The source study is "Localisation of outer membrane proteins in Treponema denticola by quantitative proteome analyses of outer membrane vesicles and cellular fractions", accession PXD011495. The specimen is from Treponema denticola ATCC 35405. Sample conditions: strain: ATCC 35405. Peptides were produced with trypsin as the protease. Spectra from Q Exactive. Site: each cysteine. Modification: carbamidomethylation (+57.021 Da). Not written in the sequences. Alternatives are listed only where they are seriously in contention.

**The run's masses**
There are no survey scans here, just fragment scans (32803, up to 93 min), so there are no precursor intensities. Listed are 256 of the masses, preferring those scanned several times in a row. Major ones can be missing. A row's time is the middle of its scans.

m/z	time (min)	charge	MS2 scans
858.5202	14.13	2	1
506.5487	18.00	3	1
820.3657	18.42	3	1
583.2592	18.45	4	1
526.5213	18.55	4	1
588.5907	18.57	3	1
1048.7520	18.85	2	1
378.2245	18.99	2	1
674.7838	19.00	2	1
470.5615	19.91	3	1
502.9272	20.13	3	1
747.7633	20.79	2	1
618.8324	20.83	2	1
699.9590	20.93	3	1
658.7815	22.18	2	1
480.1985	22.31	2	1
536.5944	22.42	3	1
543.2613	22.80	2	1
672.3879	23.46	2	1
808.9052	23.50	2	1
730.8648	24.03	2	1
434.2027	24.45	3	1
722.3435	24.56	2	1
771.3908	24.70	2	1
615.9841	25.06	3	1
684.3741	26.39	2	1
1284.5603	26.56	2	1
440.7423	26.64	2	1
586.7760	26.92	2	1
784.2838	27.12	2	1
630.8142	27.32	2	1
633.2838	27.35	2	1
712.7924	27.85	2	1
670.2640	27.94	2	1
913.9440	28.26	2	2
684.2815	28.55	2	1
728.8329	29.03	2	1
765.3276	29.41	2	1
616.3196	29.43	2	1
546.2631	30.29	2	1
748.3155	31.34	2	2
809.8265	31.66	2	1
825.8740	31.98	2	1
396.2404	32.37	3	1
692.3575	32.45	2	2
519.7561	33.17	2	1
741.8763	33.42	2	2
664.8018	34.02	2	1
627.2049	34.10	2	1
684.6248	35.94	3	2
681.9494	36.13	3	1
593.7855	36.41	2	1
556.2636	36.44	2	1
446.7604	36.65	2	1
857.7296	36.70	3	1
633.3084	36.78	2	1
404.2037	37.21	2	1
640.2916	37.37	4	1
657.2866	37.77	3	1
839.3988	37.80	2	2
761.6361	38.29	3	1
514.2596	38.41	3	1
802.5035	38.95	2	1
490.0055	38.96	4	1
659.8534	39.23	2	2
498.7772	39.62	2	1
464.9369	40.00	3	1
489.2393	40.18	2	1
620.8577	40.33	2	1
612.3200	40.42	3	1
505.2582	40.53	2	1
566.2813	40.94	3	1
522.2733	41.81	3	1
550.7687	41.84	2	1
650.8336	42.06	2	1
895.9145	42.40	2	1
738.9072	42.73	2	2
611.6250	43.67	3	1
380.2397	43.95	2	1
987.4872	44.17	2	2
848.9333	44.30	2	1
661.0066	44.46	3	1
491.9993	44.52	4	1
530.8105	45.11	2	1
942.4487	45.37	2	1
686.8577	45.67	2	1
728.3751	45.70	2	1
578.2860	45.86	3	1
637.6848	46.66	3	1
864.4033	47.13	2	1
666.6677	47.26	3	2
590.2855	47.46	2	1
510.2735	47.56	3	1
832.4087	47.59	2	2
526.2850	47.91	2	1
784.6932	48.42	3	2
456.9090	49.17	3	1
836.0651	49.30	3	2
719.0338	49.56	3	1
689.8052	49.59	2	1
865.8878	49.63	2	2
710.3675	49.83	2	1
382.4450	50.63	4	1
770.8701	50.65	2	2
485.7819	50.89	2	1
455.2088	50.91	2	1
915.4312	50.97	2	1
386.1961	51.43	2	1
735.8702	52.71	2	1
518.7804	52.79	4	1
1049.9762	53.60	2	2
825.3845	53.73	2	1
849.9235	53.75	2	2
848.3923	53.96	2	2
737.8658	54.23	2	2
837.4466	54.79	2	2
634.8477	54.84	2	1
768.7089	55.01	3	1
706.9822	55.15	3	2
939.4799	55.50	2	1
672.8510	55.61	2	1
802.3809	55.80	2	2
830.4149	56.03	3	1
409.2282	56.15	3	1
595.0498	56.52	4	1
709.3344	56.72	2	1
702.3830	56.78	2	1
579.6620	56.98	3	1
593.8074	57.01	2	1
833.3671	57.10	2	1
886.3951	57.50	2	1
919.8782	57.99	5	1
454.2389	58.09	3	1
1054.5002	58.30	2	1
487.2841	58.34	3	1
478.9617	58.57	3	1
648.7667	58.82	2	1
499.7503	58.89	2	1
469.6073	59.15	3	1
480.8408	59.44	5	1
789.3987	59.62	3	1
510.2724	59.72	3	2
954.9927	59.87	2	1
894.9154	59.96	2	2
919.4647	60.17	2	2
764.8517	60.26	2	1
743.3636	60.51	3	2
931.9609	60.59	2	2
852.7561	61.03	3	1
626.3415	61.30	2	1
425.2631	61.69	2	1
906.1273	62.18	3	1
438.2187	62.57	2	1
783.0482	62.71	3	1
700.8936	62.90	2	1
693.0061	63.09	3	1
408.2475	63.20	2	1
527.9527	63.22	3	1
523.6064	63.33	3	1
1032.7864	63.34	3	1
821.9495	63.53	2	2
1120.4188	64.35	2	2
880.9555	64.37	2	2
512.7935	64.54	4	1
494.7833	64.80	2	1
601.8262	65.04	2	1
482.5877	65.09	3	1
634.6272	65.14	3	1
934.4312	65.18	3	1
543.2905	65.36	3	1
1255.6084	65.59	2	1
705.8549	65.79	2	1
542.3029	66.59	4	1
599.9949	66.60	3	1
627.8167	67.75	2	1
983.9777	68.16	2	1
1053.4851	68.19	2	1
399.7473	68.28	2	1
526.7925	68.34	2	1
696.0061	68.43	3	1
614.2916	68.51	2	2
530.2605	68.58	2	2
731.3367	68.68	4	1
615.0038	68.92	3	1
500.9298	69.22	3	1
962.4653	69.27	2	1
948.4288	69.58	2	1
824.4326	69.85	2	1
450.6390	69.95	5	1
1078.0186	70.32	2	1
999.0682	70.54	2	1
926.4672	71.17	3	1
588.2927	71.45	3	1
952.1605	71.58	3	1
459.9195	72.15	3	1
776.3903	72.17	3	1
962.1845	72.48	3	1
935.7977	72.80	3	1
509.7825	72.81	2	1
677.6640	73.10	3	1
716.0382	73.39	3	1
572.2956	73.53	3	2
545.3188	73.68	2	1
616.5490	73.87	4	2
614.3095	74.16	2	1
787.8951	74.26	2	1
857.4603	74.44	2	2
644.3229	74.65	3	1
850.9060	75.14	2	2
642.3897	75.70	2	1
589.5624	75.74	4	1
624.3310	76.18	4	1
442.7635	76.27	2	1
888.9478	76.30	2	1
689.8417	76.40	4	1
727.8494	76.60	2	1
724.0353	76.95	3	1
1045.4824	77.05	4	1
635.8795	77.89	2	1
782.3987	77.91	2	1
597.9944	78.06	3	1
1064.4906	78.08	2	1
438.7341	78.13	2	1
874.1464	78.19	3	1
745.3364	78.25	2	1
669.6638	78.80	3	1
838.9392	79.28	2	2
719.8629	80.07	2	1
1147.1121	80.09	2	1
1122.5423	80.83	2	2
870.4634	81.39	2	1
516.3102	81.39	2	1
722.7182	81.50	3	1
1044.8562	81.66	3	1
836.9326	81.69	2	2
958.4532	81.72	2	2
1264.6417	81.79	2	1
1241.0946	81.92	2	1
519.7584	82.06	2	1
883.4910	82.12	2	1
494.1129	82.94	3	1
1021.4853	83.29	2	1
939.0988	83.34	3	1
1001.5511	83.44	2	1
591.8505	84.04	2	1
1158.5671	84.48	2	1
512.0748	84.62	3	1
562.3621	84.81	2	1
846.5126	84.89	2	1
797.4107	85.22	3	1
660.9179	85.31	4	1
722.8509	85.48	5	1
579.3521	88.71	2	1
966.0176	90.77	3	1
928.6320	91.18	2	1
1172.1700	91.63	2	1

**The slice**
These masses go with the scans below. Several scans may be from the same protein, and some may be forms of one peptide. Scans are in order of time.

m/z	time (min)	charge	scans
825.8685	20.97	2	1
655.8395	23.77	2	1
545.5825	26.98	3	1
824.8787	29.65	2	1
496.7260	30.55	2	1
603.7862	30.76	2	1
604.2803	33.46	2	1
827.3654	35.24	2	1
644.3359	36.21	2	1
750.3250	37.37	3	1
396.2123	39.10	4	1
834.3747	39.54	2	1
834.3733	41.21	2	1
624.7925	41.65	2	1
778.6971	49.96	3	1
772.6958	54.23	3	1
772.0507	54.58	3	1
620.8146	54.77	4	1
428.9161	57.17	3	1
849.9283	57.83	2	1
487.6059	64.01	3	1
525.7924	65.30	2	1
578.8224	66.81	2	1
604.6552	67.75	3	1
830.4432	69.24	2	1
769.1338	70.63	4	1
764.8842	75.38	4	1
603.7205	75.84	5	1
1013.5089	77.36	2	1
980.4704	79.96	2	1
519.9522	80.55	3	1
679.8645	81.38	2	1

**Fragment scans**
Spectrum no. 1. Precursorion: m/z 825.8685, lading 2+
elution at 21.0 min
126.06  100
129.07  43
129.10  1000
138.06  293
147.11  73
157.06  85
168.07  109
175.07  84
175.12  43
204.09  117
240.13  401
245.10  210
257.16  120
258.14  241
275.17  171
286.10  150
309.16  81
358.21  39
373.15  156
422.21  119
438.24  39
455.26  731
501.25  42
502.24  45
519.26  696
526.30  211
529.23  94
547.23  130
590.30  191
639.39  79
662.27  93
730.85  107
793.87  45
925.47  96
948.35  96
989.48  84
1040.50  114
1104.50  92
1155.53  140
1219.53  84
ID: SSEKDDGNDIAPM(+15.99)QK
Confidence: 0.99
Interpreted peaks:
147.11,y1
275.17,y2
422.21,y3
519.26,y4
590.30,y5
989.48,y9
1104.50,y10
1219.53,y11
175.07,b2
547.23,b5
662.27,b6
948.35,b9
129.10,y1-H2O
257.16,y2-H2O
258.14,y2-NH3
358.21,y3-CH4SO
455.26,y4-CH4SO
501.25,y4-H2O
502.24,y4-NH3
526.30,y5-CH4SO
639.39,y6-CH4SO
925.47,y9-CH4SO
1040.50,y10-CH4SO
1155.53,y11-CH4SO
157.06,b2-H2O
286.10,b3-H2O
529.23,b5-H2O
793.87,precursor-CH4SO++
373.15,int(PM(+15.99)Q)

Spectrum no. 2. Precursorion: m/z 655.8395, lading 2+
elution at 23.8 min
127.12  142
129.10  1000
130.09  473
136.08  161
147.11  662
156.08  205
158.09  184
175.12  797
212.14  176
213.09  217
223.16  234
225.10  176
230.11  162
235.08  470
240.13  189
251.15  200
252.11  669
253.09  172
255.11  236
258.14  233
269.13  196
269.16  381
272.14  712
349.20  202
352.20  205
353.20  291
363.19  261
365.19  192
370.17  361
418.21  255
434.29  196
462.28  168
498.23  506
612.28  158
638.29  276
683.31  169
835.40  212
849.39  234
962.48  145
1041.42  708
ID: unknown

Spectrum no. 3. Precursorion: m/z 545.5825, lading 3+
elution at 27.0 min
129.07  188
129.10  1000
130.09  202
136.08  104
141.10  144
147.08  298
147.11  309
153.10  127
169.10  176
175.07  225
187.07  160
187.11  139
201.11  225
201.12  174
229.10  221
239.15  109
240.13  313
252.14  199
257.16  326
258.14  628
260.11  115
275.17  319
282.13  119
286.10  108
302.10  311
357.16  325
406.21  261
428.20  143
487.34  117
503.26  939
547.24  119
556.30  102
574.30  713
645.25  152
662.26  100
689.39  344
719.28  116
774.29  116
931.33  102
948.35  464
Against scan 1, the neutral mass is about 16.00 Da lighter. The peaks in common include that scan's b2, b5, b9, y1 and y2. Moved by the same mass: that scan's y3 to 406.21, y4 to 503.26, y5 to 574.30.
ID: SSEKDDGNDIAPMQK
Confidence: 0.99
Interpreted peaks:
147.11,y1
275.17,y2
406.21,y3
503.26,y4
252.14,y4++
574.30,y5
175.07,b2
547.24,b5
719.28,b7
948.35,b9
129.10,y1-H2O
130.09,y1-NH3
257.16,y2-H2O
258.14,y2-NH3
286.10,b3-H2O
931.33,b9-NH3
147.08,a2
141.10,int(AP-CO)
169.10,int(AP)
201.11,int(PM-CO)
229.10,int(PM)
260.11,int(MQ)
357.16,int(PMQ)
428.20,int(APMQ)

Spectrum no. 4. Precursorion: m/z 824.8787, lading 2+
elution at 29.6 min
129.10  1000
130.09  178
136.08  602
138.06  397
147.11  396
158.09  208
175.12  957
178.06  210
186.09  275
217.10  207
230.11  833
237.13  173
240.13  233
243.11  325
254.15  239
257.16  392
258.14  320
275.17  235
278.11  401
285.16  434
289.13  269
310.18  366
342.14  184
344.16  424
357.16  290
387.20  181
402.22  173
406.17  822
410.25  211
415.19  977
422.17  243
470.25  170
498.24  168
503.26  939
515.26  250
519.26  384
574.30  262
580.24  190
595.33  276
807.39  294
ID: SSE(+14.02)KDDGNDIAPMQK
Confidence: 0.25
Interpreted peaks:
147.11,y1
275.17,y2
503.26,y4
574.30,y5
129.10,y1-H2O
130.09,y1-NH3
257.16,y2-H2O
258.14,y2-NH3

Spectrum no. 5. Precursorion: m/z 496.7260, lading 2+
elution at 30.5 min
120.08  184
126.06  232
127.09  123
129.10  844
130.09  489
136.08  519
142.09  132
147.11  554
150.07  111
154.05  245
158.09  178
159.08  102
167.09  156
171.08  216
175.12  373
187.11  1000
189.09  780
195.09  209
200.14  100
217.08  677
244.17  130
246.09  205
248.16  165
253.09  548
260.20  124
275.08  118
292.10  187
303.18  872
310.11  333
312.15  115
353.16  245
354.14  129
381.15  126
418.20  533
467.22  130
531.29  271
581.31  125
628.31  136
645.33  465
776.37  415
ID: SEMNIDAGR
Confidence: 0.99
Interpreted peaks:
175.12,y1
303.18,y3
418.20,y4
531.29,y5
645.33,y6
776.37,y7
217.08,b2
158.09,y1-NH3
628.31,y6-NH3
189.09,a2

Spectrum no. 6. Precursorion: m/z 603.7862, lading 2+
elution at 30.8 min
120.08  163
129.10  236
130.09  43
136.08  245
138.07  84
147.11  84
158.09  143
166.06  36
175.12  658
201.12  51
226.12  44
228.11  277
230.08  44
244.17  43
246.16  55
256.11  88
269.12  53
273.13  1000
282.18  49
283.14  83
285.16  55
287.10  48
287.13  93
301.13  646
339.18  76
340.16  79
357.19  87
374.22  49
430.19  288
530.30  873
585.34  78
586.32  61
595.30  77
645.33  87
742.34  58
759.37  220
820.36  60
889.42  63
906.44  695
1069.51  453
ID: HYFNDGVQAR
Confidence: 0.99
Interpreted peaks:
175.12,y1
246.16,y2
374.22,y3
530.30,y5
645.33,y6
759.37,y7
906.44,y8
1069.51,y9
301.13,b2
158.09,y1-NH3
357.19,y3-NH3
742.34,y7-NH3
889.42,y8-NH3
430.19,b3-H2O
273.13,a2
230.08,int(ND)
285.16,int(GVQ)
287.10,int(NDG)
120.08,imm(F)
136.08,imm(Y)

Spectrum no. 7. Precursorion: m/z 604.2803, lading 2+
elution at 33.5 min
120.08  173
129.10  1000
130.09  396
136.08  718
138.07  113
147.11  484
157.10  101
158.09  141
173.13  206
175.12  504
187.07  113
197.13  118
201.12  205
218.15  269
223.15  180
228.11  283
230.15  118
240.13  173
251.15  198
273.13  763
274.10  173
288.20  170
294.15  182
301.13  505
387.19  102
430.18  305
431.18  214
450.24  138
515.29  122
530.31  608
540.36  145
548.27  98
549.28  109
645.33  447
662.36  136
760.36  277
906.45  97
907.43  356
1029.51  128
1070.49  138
Relative to scan 6, the neutral mass is about 0.99 Da heavier. Recurring here: that scan's b2, y1, y5 and y6. Moved by the same mass: that scan's y7 to 760.36, y8 to 907.43, y9 to 1070.49.
ID: HYFN(+0.98)DGVQAR
Confidence: 0.99
Interpreted peaks:
175.12,y1
530.31,y5
645.33,y6
760.36,y7
907.43,y8
1070.49,y9
301.13,b2
158.09,y1-NH3
273.13,a2
129.10,int(GV-CO)
157.10,int(GV)
120.08,imm(F)
136.08,imm(Y)

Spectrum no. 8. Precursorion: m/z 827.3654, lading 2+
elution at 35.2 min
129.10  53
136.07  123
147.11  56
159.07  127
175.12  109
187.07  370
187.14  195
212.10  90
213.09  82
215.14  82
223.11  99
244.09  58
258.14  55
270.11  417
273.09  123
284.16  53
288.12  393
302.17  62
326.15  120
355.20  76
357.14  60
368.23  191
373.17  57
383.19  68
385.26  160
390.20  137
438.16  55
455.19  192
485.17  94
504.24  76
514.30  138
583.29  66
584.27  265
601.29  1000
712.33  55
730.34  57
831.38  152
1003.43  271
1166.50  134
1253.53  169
ID: GETLSYGDTEPNNEK
Confidence: 0.99
Interpreted peaks:
147.11,y1
390.20,y3
504.24,y4
601.29,y5
730.34,y6
831.38,y7
1003.43,y9
1166.50,y10
1253.53,y11
187.07,b2
288.12,b3
258.14,y2-H2O
373.17,y3-NH3
583.29,y5-H2O
584.27,y5-NH3
712.33,y6-H2O
270.11,b3-H2O
383.19,b4-H2O
159.07,a2
212.10,int(PN)
215.14,int(TL)
244.09,int(NE)
284.16,int(TLS-H2O)
302.17,int(TLS)
326.15,int(PNN)
455.19,int(EPNN)

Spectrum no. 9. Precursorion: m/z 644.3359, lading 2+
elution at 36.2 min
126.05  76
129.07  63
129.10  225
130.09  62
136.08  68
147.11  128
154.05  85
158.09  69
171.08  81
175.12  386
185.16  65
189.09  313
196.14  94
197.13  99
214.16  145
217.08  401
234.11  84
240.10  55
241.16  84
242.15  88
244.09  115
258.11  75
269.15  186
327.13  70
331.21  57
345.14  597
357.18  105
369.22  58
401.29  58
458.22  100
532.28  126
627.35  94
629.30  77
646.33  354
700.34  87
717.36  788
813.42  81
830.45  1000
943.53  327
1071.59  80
ID: SEQILANSNGVR
Confidence: 0.99
Interpreted peaks:
175.12,y1
331.21,y3
532.28,y5
646.33,y6
717.36,y7
830.45,y8
943.53,y9
1071.59,y10
217.08,b2
345.14,b3
458.22,b4
158.09,y1-NH3
629.30,y6-NH3
700.34,y7-NH3
813.42,y8-NH3
327.13,b3-H2O
189.09,a2
214.16,int(QI-CO)
240.10,int(EQ-H2O)
242.15,int(QI)
258.11,int(EQ)

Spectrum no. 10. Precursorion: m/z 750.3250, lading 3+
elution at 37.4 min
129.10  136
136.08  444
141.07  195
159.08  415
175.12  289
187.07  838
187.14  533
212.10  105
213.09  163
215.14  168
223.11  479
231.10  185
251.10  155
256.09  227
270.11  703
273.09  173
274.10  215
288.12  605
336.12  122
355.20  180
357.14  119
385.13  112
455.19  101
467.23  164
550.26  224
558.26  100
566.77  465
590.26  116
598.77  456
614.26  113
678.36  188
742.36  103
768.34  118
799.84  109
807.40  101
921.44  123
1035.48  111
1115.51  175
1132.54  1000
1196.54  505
Relative to scan 8, this peptide measures about 595.24 Da heavier. Recurring here: that scan's b2 and b3. Moved by the same mass: scan 8's y1 to 742.36 (y5 here), y5 to 1196.54 (y9 here).
ID: GETLSYGDTEPNNEKM(+15.99)YER
Confidence: 0.90
Interpreted peaks:
175.12,y1
467.23,y3
614.26,y4
742.36,y5
1196.54,y9
598.77,y9++
799.84,y13++
187.07,b2
288.12,b3
550.26,y4-CH4SO
678.36,y5-CH4SO
807.40,y6-CH4SO
921.44,y7-CH4SO
1035.48,y8-CH4SO
1132.54,y9-CH4SO
566.77,y9-CH4SO++
590.26,y9-NH3++
270.11,b3-H2O
159.08,a2
187.14,int(TL-CO)
212.10,int(PN)
213.09,int(ET-H2O)
215.14,int(TL)
223.11,int(SY-CO)
231.10,int(ET)
251.10,int(SY)
256.09,int(GDT-H2O)
274.10,int(GDT)
336.12,int(YGD)
455.19,int(EPNN)
136.08,imm(Y)

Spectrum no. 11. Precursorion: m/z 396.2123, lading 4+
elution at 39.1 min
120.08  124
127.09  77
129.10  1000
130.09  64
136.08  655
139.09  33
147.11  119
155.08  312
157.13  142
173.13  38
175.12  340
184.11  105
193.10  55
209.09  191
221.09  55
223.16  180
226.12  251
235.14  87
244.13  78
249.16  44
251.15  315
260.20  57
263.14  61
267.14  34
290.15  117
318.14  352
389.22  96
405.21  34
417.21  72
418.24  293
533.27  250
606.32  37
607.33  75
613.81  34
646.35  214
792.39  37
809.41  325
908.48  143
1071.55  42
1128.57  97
ID: IDKPGYVYLDKDR
Confidence: 0.99
Interpreted peaks:
175.12,y1
290.15,y2
418.24,y3
533.27,y4
267.14,y4++
646.35,y5
809.41,y6
405.21,y6++
908.48,y7
1071.55,y8
1128.57,y9
792.39,y6-NH3
318.14,int(PGY)
417.21,int(PGYV)
136.08,imm(Y)

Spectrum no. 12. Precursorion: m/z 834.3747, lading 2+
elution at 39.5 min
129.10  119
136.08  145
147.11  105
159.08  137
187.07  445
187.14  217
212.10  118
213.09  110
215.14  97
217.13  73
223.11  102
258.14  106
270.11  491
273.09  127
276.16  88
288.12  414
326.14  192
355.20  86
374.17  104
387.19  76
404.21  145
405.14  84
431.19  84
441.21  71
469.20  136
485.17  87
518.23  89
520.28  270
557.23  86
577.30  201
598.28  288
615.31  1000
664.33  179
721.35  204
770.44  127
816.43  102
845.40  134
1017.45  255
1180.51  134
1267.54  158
ID: no reliable match

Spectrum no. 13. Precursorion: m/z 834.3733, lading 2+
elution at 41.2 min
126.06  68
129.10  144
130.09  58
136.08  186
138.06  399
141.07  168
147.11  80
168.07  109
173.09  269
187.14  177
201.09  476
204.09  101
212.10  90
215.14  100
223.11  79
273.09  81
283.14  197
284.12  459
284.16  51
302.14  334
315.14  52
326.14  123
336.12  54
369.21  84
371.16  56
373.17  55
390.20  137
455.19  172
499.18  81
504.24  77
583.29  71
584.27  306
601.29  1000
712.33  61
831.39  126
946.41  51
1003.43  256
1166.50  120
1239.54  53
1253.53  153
Against scan 8, this peptide measures about 14.02 Da heavier. Recurring here: scan 8's y1, y3, y4, y5, y7, y9, y10 and y11. Shifted by that mass: scan 8's b2 to 201.09, b3 to 302.14.
ID: GE(+14.02)TLSYGDTEPNNEK
Confidence: 0.90
Interpreted peaks:
147.11,y1
390.20,y3
504.24,y4
601.29,y5
831.39,y7
946.41,y8
1003.43,y9
1166.50,y10
1253.53,y11
201.09,b2
302.14,b3
129.10,y1-H2O
130.09,y1-NH3
373.17,y3-NH3
583.29,y5-H2O
584.27,y5-NH3
712.33,y6-H2O
284.12,b3-H2O
173.09,a2
187.14,int(TL-CO)
212.10,int(PN)
215.14,int(TL)
326.14,int(PNN)
336.12,int(YGD)
455.19,int(EPNN)
136.08,imm(Y)

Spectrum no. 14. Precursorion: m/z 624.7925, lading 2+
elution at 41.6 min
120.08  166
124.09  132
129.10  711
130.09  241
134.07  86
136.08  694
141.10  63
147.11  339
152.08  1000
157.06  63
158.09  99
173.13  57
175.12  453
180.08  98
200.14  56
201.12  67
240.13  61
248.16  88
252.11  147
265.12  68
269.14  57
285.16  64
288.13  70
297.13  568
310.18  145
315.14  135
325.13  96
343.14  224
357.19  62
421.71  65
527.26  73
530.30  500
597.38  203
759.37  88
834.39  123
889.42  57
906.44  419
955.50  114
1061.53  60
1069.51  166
Relative to scan 6, the neutral mass is about 42.01 Da heavier. Recurring here: that scan's y1, y5, y7, y8 and y9. Moved by the same mass: that scan's b2 to 343.14.
ID: (+42.01)-HYFNDGVQAR
Confidence: 0.85
Interpreted peaks:
175.12,y1
530.30,y5
759.37,y7
906.44,y8
1069.51,y9
180.08,b1
343.14,b2
158.09,y1-NH3
357.19,y3-NH3
889.42,y8-NH3
325.13,b2-H2O
152.08,a1
315.14,a2
285.16,int(GVQ)
120.08,imm(F)
136.08,imm(Y)

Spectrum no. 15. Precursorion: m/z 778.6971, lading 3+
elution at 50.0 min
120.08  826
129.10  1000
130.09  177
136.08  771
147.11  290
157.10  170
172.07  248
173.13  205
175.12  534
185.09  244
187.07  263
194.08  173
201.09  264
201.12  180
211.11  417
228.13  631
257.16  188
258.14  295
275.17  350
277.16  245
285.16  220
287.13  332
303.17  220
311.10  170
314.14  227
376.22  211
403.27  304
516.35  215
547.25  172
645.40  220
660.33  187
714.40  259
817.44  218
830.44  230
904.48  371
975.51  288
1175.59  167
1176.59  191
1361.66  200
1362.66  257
ID: VQTGQM(+15.99)YFGEAEASGDELKQK with an M+2 precursor
Confidence: 0.98
Interpreted peaks:
147.11,y1
275.17,y2
403.27,y3
516.35,y4
645.40,y5
817.44,y7
904.48,y8
975.51,y9
1175.59,y11
1361.66,y13
228.13,b2
129.10,y1-H2O
130.09,y1-NH3
257.16,y2-H2O
258.14,y2-NH3
211.11,b2-NH3
187.07,int(GE)
201.09,int(EA)
287.13,int(QTG)
311.10,int(M(+15.99)Y)
120.08,imm(F)
136.08,imm(Y)
1176.59,y11 isotope

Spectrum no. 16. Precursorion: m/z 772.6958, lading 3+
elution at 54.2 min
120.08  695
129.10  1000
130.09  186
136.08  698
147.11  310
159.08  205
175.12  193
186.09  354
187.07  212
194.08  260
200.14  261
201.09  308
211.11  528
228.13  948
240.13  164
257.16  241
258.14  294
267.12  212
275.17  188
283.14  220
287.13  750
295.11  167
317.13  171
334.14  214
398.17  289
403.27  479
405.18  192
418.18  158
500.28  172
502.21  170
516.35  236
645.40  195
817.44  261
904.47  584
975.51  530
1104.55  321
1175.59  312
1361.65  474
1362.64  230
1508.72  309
ID: VQTGQMYFGEAEASGDELKQK
Confidence: 0.99
Interpreted peaks:
147.11,y1
275.17,y2
403.27,y3
516.35,y4
645.40,y5
817.44,y7
904.47,y8
975.51,y9
1104.55,y10
1175.59,y11
1361.65,y13
1508.72,y14
228.13,b2
129.10,y1-H2O
130.09,y1-NH3
257.16,y2-H2O
258.14,y2-NH3
211.11,b2-NH3
200.14,a2
159.08,int(TG)
186.09,int(GQ)
187.07,int(GE)
201.09,int(EA)
267.12,int(MY-CO)
287.13,int(QTG)
295.11,int(MY)
317.13,int(GQM)
334.14,int(FGE)
405.18,int(FGEA)
418.18,int(TGQM)
120.08,imm(F)
136.08,imm(Y)

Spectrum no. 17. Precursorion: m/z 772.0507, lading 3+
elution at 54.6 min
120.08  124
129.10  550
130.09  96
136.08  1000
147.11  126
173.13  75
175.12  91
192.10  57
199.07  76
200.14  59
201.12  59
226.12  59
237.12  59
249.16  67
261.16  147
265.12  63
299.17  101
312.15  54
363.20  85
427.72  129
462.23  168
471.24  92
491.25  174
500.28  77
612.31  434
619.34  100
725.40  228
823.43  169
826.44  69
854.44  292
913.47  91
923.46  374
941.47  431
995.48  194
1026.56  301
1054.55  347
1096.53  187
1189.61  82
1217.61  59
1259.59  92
ID: RPAGTELESLYTGDGFKTENK with an M+1 precursor
Confidence: 0.99
Interpreted peaks:
147.11,y1
261.16,y2
491.25,y4
619.34,y5
823.43,y7
995.48,y9
1096.53,y10
1259.59,y11
612.31,b6
725.40,b7
363.20,b7++
854.44,b8
427.72,b8++
941.47,b9
471.24,b9++
1054.55,b10
1217.61,b11
129.10,y1-H2O
130.09,y1-NH3
237.12,y4-H2O++
923.46,b9-H2O
462.23,b9-H2O++
826.44,a8
913.47,a9
1026.56,a10
1189.61,a11
173.13,int(SL-CO)
201.12,int(SL)
226.12,int(PAG)
265.12,int(YT)
120.08,imm(F)
136.08,imm(Y)

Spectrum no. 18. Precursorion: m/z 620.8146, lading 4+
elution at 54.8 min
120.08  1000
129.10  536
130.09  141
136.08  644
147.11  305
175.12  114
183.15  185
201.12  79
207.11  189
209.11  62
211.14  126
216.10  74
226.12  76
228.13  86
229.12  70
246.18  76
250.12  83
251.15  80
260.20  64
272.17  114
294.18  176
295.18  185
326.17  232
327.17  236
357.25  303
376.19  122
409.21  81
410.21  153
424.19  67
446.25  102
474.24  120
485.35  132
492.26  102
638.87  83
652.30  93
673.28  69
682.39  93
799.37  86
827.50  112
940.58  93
ID: DDKGTSSFNYSGAAHLNLDKPLK with an M+2 precursor
Confidence: 0.90
Interpreted peaks:
147.11,y1
260.20,y2
357.25,y3
485.35,y4
827.50,y7
940.58,y8
638.87,y12++
682.39,y13++
129.10,y1-H2O
130.09,y1-NH3
673.28,b7-H2O
183.15,int(PL-CO)
201.12,int(LD-CO)
209.11,int(AH)
211.14,int(PL)
216.10,int(SGA)
228.13,int(LN)
229.12,int(LD)
251.15,int(HL)
120.08,imm(F)
136.08,imm(Y)

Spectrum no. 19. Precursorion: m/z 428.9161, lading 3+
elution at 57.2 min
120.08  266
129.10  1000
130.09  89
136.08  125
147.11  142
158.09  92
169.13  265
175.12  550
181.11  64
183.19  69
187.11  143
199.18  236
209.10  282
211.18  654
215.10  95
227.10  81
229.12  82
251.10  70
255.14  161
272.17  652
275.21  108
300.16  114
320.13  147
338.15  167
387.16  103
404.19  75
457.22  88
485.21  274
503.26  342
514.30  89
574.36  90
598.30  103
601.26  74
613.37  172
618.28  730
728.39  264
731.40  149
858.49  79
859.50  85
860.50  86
ID: HAEFILDALKK
Confidence: 0.99
Interpreted peaks:
147.11,y1
275.21,y2
574.36,y5
209.10,b2
338.15,b3
485.21,b4
598.30,b5
129.10,y1-H2O
130.09,y1-NH3
320.13,b3-H2O
181.11,a2
457.22,a4
300.16,int(LDA)
120.08,imm(F)

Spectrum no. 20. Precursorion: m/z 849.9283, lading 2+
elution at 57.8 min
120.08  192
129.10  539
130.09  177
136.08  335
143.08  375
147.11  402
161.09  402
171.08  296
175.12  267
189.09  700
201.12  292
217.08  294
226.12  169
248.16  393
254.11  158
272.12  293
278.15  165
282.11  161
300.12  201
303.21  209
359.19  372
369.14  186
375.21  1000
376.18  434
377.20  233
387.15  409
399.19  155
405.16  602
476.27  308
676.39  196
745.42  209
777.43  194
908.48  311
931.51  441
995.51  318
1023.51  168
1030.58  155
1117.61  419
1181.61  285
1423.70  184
ID: STTDISVAM(+15.99)TSLVETK
Confidence: 0.99
Interpreted peaks:
147.11,y1
248.16,y2
377.20,y3
476.27,y4
676.39,y6
777.43,y7
995.51,y9
1181.61,y11
189.09,b2
405.16,b4
129.10,y1-H2O
130.09,y1-NH3
359.19,y3-H2O
931.51,y9-CH4SO
1030.58,y10-CH4SO
1117.61,y11-CH4SO
171.08,b2-H2O
272.12,b3-H2O
387.15,b4-H2O
161.09,a2
201.12,int(IS)
217.08,int(TD)

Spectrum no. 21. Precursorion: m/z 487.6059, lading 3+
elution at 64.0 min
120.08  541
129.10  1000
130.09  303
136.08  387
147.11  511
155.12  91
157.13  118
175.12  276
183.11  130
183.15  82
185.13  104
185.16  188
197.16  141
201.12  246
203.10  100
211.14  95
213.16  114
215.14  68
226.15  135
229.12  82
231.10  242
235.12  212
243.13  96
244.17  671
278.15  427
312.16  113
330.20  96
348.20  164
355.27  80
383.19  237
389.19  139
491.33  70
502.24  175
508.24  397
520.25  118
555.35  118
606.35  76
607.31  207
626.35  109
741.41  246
ID: KIIEAADLVTEMK
Confidence: 0.99
Interpreted peaks:
147.11,y1
278.15,y2
508.24,y4
607.31,y5
355.27,b3
555.35,b5
741.41,b7
129.10,y1-H2O
130.09,y1-NH3
389.19,y3-H2O

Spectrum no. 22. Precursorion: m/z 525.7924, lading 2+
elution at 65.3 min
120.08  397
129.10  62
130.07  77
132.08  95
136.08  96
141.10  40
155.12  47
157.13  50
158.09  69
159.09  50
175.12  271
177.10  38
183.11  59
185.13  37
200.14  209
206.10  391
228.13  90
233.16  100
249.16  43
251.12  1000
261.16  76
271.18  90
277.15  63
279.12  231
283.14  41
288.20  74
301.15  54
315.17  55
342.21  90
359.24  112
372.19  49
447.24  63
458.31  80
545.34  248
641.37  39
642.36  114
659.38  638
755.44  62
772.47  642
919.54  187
ID: MFLNSVAIR
Confidence: 0.99
Interpreted peaks:
175.12,y1
288.20,y2
359.24,y3
458.31,y4
545.34,y5
659.38,y6
772.47,y7
919.54,y8
279.12,b2
158.09,y1-NH3
271.18,y2-NH3
342.21,y3-NH3
641.37,y6-H2O
642.36,y6-NH3
755.44,y7-NH3
251.12,a2
157.13,int(AI-CO)
185.13,int(AI)
200.14,int(LN-CO)
228.13,int(LN)
233.16,int(FL-CO)
261.16,int(FL)
283.14,int(NSV-H2O)
301.15,int(NSV)
315.17,int(LNS)
372.19,int(NSVA)
120.08,imm(F)

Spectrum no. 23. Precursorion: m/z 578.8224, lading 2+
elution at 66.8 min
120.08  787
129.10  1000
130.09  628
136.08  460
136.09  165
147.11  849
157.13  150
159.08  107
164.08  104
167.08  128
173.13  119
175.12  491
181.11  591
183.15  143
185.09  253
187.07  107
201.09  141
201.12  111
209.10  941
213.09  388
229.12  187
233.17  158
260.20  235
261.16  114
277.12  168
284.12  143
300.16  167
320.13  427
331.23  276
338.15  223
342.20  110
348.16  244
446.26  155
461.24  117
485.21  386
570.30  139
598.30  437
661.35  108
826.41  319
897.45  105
Against scan 19, the neutral mass is about 128.10 Da lighter. Recurring here: that scan's b2, b3, b4, b5 and y1. Moved by the same mass: scan 19's y5 to 446.26 (y4 here).
ID: HAEFILDALK
Confidence: 0.99
Interpreted peaks:
147.11,y1
260.20,y2
331.23,y3
446.26,y4
209.10,b2
338.15,b3
485.21,b4
598.30,b5
826.41,b7
897.45,b8
129.10,y1-H2O
130.09,y1-NH3
320.13,b3-H2O
181.11,a2
570.30,precursor-NH3++
159.08,int(DA-CO)
187.07,int(DA)
201.09,int(AE)
201.12,int(LD-CO)
229.12,int(LD)
233.17,int(FI-CO)
261.16,int(FI)
277.12,int(EF)
300.16,int(LDA)
342.20,int(ILD)
348.16,int(AEF)
461.24,int(AEFI)
120.08,imm(F)

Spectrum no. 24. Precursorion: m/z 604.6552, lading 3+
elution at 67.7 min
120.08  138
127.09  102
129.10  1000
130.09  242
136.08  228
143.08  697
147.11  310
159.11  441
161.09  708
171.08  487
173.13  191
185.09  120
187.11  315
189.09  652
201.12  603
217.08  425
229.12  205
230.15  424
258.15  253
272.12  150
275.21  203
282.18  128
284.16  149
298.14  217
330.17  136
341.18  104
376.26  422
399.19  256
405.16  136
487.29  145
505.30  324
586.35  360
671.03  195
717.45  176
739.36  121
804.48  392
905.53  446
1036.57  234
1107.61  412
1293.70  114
ID: STTDISVAMTSLVETKK with an M+1 precursor
Confidence: 0.99
Interpreted peaks:
147.11,y1
275.21,y2
376.26,y3
505.30,y4
717.45,y6
804.48,y7
905.53,y8
1036.57,y9
1107.61,y10
1293.70,y12
189.09,b2
405.16,b4
129.10,y1-H2O
130.09,y1-NH3
487.29,y4-H2O
586.35,y5-H2O
171.08,b2-H2O
272.12,b3-H2O
161.09,a2
159.11,int(SV-CO)
173.13,int(IS-CO)
187.11,int(SV)
201.12,int(IS)
217.08,int(TD)
229.12,int(DI)
230.15,int(TK)
258.15,int(SVA)
330.17,int(TDI)

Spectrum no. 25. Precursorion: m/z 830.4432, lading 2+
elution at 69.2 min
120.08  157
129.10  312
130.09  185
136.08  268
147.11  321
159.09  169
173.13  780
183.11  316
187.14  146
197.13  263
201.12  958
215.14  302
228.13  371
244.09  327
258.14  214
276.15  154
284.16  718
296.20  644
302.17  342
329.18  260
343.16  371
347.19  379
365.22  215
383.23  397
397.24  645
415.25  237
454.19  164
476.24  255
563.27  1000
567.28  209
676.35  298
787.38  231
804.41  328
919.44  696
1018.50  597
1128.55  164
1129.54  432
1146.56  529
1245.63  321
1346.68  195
ID: LSLTVQVDQISEAEK
Confidence: 0.99
Interpreted peaks:
147.11,y1
276.15,y2
347.19,y3
476.24,y4
563.27,y5
676.35,y6
804.41,y7
919.44,y8
1018.50,y9
1146.56,y10
1245.63,y11
1346.68,y12
201.12,b2
415.25,b4
129.10,y1-H2O
130.09,y1-NH3
258.14,y2-H2O
329.18,y3-H2O
787.38,y7-NH3
1128.55,y10-H2O
1129.54,y10-NH3
183.11,b2-H2O
296.20,b3-H2O
397.24,b4-H2O
173.13,a2
187.14,int(LT-CO)
197.13,int(LT-H2O)
215.14,int(LT)
228.13,int(VQ)
244.09,int(DQ)
284.16,int(SLT-H2O)
302.17,int(SLT)
343.16,int(QVD)

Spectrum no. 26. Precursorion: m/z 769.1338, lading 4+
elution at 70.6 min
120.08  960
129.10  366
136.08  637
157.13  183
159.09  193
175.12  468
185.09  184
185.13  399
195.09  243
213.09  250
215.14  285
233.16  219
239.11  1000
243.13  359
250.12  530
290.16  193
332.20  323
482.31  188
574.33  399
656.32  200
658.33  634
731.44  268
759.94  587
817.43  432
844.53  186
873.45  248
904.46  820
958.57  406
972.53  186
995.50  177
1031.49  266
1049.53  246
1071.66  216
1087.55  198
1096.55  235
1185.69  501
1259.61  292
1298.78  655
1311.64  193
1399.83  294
ID: IAFLTEPDSGM(+15.99)NLELISHDVSKPQNGSR with an M+2 precursor
Confidence: 0.90
Interpreted peaks:
175.12,y1
658.33,y6
873.45,y8
972.53,y9
1087.55,y10
1311.64,y12
656.32,y12++
185.13,b2
332.20,b3
157.13,a2
120.08,imm(F)

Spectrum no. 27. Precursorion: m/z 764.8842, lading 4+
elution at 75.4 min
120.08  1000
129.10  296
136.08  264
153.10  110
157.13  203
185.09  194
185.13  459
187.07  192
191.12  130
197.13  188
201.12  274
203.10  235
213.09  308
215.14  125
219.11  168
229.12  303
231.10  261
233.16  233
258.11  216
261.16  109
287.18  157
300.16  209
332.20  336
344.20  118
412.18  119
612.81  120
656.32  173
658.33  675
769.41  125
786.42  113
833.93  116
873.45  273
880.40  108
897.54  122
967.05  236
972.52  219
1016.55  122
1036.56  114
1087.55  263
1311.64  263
ID: IAFLTEPDSGMNLELISHDVSKPQNGSR with an M+1 precursor
Confidence: 0.85
Interpreted peaks:
658.33,y6
786.42,y7
873.45,y8
972.52,y9
1087.55,y10
612.81,y11++
1311.64,y12
656.32,y12++
769.41,y14++
833.93,y15++
185.13,b2
332.20,b3
157.13,a2
185.09,int(PD-CO)
191.12,int(AF-CO)
197.13,int(LT-H2O)
201.12,int(IS)
203.10,int(TE-CO)
213.09,int(PD)
215.14,int(LT)
219.11,int(AF)
231.10,int(TE)
233.16,int(FL-CO)
261.16,int(FL)
120.08,imm(F)

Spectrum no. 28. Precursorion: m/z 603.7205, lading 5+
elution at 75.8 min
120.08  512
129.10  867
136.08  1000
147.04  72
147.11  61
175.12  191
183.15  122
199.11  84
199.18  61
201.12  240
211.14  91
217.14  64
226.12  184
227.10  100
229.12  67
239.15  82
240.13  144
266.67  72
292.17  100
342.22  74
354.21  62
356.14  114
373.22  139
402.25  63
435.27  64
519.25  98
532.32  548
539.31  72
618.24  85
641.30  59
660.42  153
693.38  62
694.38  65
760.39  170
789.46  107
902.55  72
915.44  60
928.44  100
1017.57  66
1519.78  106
ID: YPQKPLFTDIYKPEEFDLEKPFLR with an M+1 precursor
Confidence: 0.90
Interpreted peaks:
175.12,y1
435.27,y3
532.32,y4
266.67,y4++
660.42,y5
789.46,y6
902.55,y7
1017.57,y8
1519.78,y12
760.39,y12++
183.15,int(PL-CO)
199.11,int(PE-CO)
201.12,int(DI-CO)
211.14,int(PL)
226.12,int(PQ)
227.10,int(PE)
229.12,int(DI)
292.17,int(YK)
354.21,int(PQK)
356.14,int(PEE)
618.24,int(PEEFD)
120.08,imm(F)
136.08,imm(Y)

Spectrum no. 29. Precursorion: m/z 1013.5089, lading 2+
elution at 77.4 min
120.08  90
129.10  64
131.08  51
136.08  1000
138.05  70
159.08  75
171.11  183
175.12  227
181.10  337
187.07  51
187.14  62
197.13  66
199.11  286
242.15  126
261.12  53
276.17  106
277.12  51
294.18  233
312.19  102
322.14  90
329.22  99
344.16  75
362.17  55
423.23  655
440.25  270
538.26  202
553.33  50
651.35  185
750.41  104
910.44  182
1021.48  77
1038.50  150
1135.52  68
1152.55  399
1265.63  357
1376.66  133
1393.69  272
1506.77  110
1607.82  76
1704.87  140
ID: SAYPTLQLNQCVLDFTR
Confidence: 0.99
Interpreted peaks:
175.12,y1
276.17,y2
423.23,y3
538.26,y4
651.35,y5
750.41,y6
910.44,y7
1038.50,y8
1152.55,y9
1265.63,y10
1393.69,y11
1506.77,y12
1607.82,y13
1704.87,y14
159.08,b2
322.14,b3
1021.48,y8-NH3
1135.52,y9-NH3
1376.66,y11-NH3
131.08,a2
171.11,int(PT-CO)
181.10,int(PT-H2O)
199.11,int(PT)
242.15,int(LQ)
261.12,int(YP)
294.18,int(PTL-H2O)
312.19,int(PTL)
344.16,int(YPT-H2O)
362.17,int(YPT)
440.25,int(PTLQ)
553.33,int(PTLQL)
120.08,imm(F)
136.08,imm(Y)

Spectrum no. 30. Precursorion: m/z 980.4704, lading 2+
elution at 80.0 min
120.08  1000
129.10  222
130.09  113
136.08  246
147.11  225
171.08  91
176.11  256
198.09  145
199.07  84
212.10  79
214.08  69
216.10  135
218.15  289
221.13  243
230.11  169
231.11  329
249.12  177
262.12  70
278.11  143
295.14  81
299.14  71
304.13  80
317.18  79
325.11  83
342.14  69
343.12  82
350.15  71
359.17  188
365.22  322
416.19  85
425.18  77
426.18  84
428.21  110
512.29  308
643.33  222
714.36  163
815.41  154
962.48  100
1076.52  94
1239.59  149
ID: FTQSSGIYNFTAMFFAK
Confidence: 0.99
Interpreted peaks:
147.11,y1
218.15,y2
365.22,y3
512.29,y4
643.33,y5
714.36,y6
815.41,y7
962.48,y8
1076.52,y9
1239.59,y10
249.12,b2
129.10,y1-H2O
130.09,y1-NH3
231.11,b2-H2O
359.17,b3-H2O
221.13,a2
198.09,int(QS-H2O)
212.10,int(TQ-H2O)
216.10,int(QS)
230.11,int(TQ)
262.12,int(NF)
278.11,int(YN)
295.14,int(FF)
304.13,int(TAM)
350.15,int(AMF)
425.18,int(YNF)
426.18,int(MFF)
120.08,imm(F)
136.08,imm(Y)

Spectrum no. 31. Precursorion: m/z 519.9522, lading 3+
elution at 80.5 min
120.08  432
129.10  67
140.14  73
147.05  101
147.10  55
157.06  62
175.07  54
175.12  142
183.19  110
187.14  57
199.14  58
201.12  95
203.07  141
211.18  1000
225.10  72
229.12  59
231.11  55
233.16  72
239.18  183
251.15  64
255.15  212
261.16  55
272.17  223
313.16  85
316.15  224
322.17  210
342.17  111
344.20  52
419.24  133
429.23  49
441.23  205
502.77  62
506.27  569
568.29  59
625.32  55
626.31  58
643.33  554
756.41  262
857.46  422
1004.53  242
ID: (+26.02)-VLSDLFTLHSFPR
Confidence: 0.85
Interpreted peaks:
175.12,y1
272.17,y2
419.24,y3
506.27,y4
643.33,y5
322.17,y5++
756.41,y6
857.46,y7
429.23,y7++
1004.53,y8
502.77,y8++
239.18,b2
441.23,b4
255.15,y2-NH3
625.32,y5-H2O
313.16,y5-H2O++
211.18,a2
175.07,int(SD-CO)
201.12,int(LS)
203.07,int(SD)
225.10,int(HS)
229.12,int(DL)
233.16,int(LF-CO)
251.15,int(LH)
261.16,int(LF)
316.15,int(LSD)
120.08,imm(F)

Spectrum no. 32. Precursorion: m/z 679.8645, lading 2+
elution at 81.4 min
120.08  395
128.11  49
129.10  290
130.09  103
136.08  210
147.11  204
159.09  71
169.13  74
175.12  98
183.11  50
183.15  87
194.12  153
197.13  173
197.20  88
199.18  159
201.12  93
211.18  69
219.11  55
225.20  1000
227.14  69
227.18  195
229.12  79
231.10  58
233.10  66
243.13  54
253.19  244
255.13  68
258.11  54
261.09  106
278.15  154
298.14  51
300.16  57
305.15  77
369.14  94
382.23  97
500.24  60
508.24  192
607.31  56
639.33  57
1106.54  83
Against scan 21, this peptide measures about 102.08 Da lighter. The peaks in common include scan 21's y1, y2, y4 and y5. Shifted by that mass: scan 21's b3 to 253.19 (b2 here), b7 to 639.33 (b6 here).
ID: (+26.02)-IIEAADLVTEMK
Confidence: 0.85
Interpreted peaks:
147.11,y1
278.15,y2
508.24,y4
607.31,y5
1106.54,y10
253.19,b2
382.23,b3
639.33,b6
129.10,y1-H2O
130.09,y1-NH3
225.20,a2
183.11,int(VT-H2O)
201.12,int(VT)
229.12,int(DL)
231.10,int(TE)
233.10,int(EM-CO)
243.13,int(IE)
258.11,int(AAD)
261.09,int(EM)
300.16,int(ADL)

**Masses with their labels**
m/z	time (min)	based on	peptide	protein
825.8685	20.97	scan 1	SSEKDDGNDIAPM(+15.99)QK	TldD/PmbA family protein (Q73N63)
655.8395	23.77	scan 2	unknown	-
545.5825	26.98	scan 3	SSEKDDGNDIAPMQK	TldD/PmbA family protein (Q73N63)
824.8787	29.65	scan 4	SSE(+14.02)KDDGNDIAPMQK (only a guess)	TldD/PmbA family protein (Q73N63), if the peptide is right
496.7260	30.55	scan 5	SEMNIDAGR	TldD/PmbA family protein (Q73N63)
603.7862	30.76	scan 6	HYFNDGVQAR	cobO
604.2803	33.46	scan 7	HYFN(+0.98)DGVQAR	cobO
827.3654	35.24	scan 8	GETLSYGDTEPNNEK	TldD/PmbA family protein (Q73N63)
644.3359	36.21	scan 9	SEQILANSNGVR	TldD/PmbA family protein (Q73N63)
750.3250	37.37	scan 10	GETLSYGDTEPNNEKM(+15.99)YER	TldD/PmbA family protein (Q73N63)
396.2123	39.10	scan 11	IDKPGYVYLDKDR	Uncharacterized protein (Q73LD5)
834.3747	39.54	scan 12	unknown	-
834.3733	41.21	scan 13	GE(+14.02)TLSYGDTEPNNEK	TldD/PmbA family protein (Q73N63)
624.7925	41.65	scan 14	(+42.01)-HYFNDGVQAR	cobO
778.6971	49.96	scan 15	VQTGQM(+15.99)YFGEAEASGDELKQK with an M+2 precursor	Uncharacterized protein (Q73LD5)
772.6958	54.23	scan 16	VQTGQMYFGEAEASGDELKQK	Uncharacterized protein (Q73LD5)
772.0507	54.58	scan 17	RPAGTELESLYTGDGFKTENK with an M+1 precursor	TldD/PmbA family protein (Q73N63)
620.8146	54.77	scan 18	DDKGTSSFNYSGAAHLNLDKPLK with an M+2 precursor	TldD/PmbA family protein (Q73N63)
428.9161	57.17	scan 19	HAEFILDALKK	TldD/PmbA family protein (Q73N63)
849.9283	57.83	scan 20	STTDISVAM(+15.99)TSLVETK	TldD/PmbA family protein (Q73N63)
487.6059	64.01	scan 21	KIIEAADLVTEMK	cobO
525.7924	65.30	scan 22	MFLNSVAIR	Glyoxalase family protein (Q73LZ6)
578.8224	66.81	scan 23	HAEFILDALK	TldD/PmbA family protein (Q73N63)
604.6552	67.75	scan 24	STTDISVAMTSLVETKK with an M+1 precursor	TldD/PmbA family protein (Q73N63)
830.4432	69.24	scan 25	LSLTVQVDQISEAEK	Glyoxalase family protein (Q73LZ6)
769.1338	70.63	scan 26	IAFLTEPDSGM(+15.99)NLELISHDVSKPQNGSR with an M+2 precursor	Glyoxalase family protein (Q73LZ6)
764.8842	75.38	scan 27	IAFLTEPDSGMNLELISHDVSKPQNGSR with an M+1 precursor	Glyoxalase family protein (Q73LZ6)
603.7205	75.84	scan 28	YPQKPLFTDIYKPEEFDLEKPFLR with an M+1 precursor	Uncharacterized protein (Q73LD5)
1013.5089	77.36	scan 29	SAYPTLQLNQCVLDFTR	TldD/PmbA family protein (Q73N63)
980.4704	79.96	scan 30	FTQSSGIYNFTAMFFAK	TldD/PmbA family protein (Q73N63)
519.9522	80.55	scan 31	(+26.02)-VLSDLFTLHSFPR	TldD/PmbA family protein (Q73N63)
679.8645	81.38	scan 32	(+26.02)-IIEAADLVTEMK	cobO

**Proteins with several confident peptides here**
- Scans 1, 3, 5, 8, 9, 10, 13, 17, 18, 19, 20, 23, 24, 29, 30 and 31: 14 peptides of TldD/PmbA family protein (TDE_1292, Q73N63). These scans cover residues 9-19, 35-43, 49-65, 91-124, 134-202 and 270-303 of its 435 residues. Scan 4 may belong here too.
- Scans 6, 7, 14, 21 and 32: 3 peptides of corrinoid adenosyltransferase (cobO, Q73R81). These scans cover residues 141-153 and 157-166 of its 171 residues.
- Scans 11, 15, 16 and 28: 3 peptides of Uncharacterized protein (TDE_1930, Q73LD5). These scans cover residues 46-66 and 110-146 of its 374 residues.
- Scans 22, 25, 26 and 27: 3 peptides of Glyoxalase family protein (TDE_1716, Q73LZ6). These scans cover residues 1-9 and 40-82 of its 125 residues.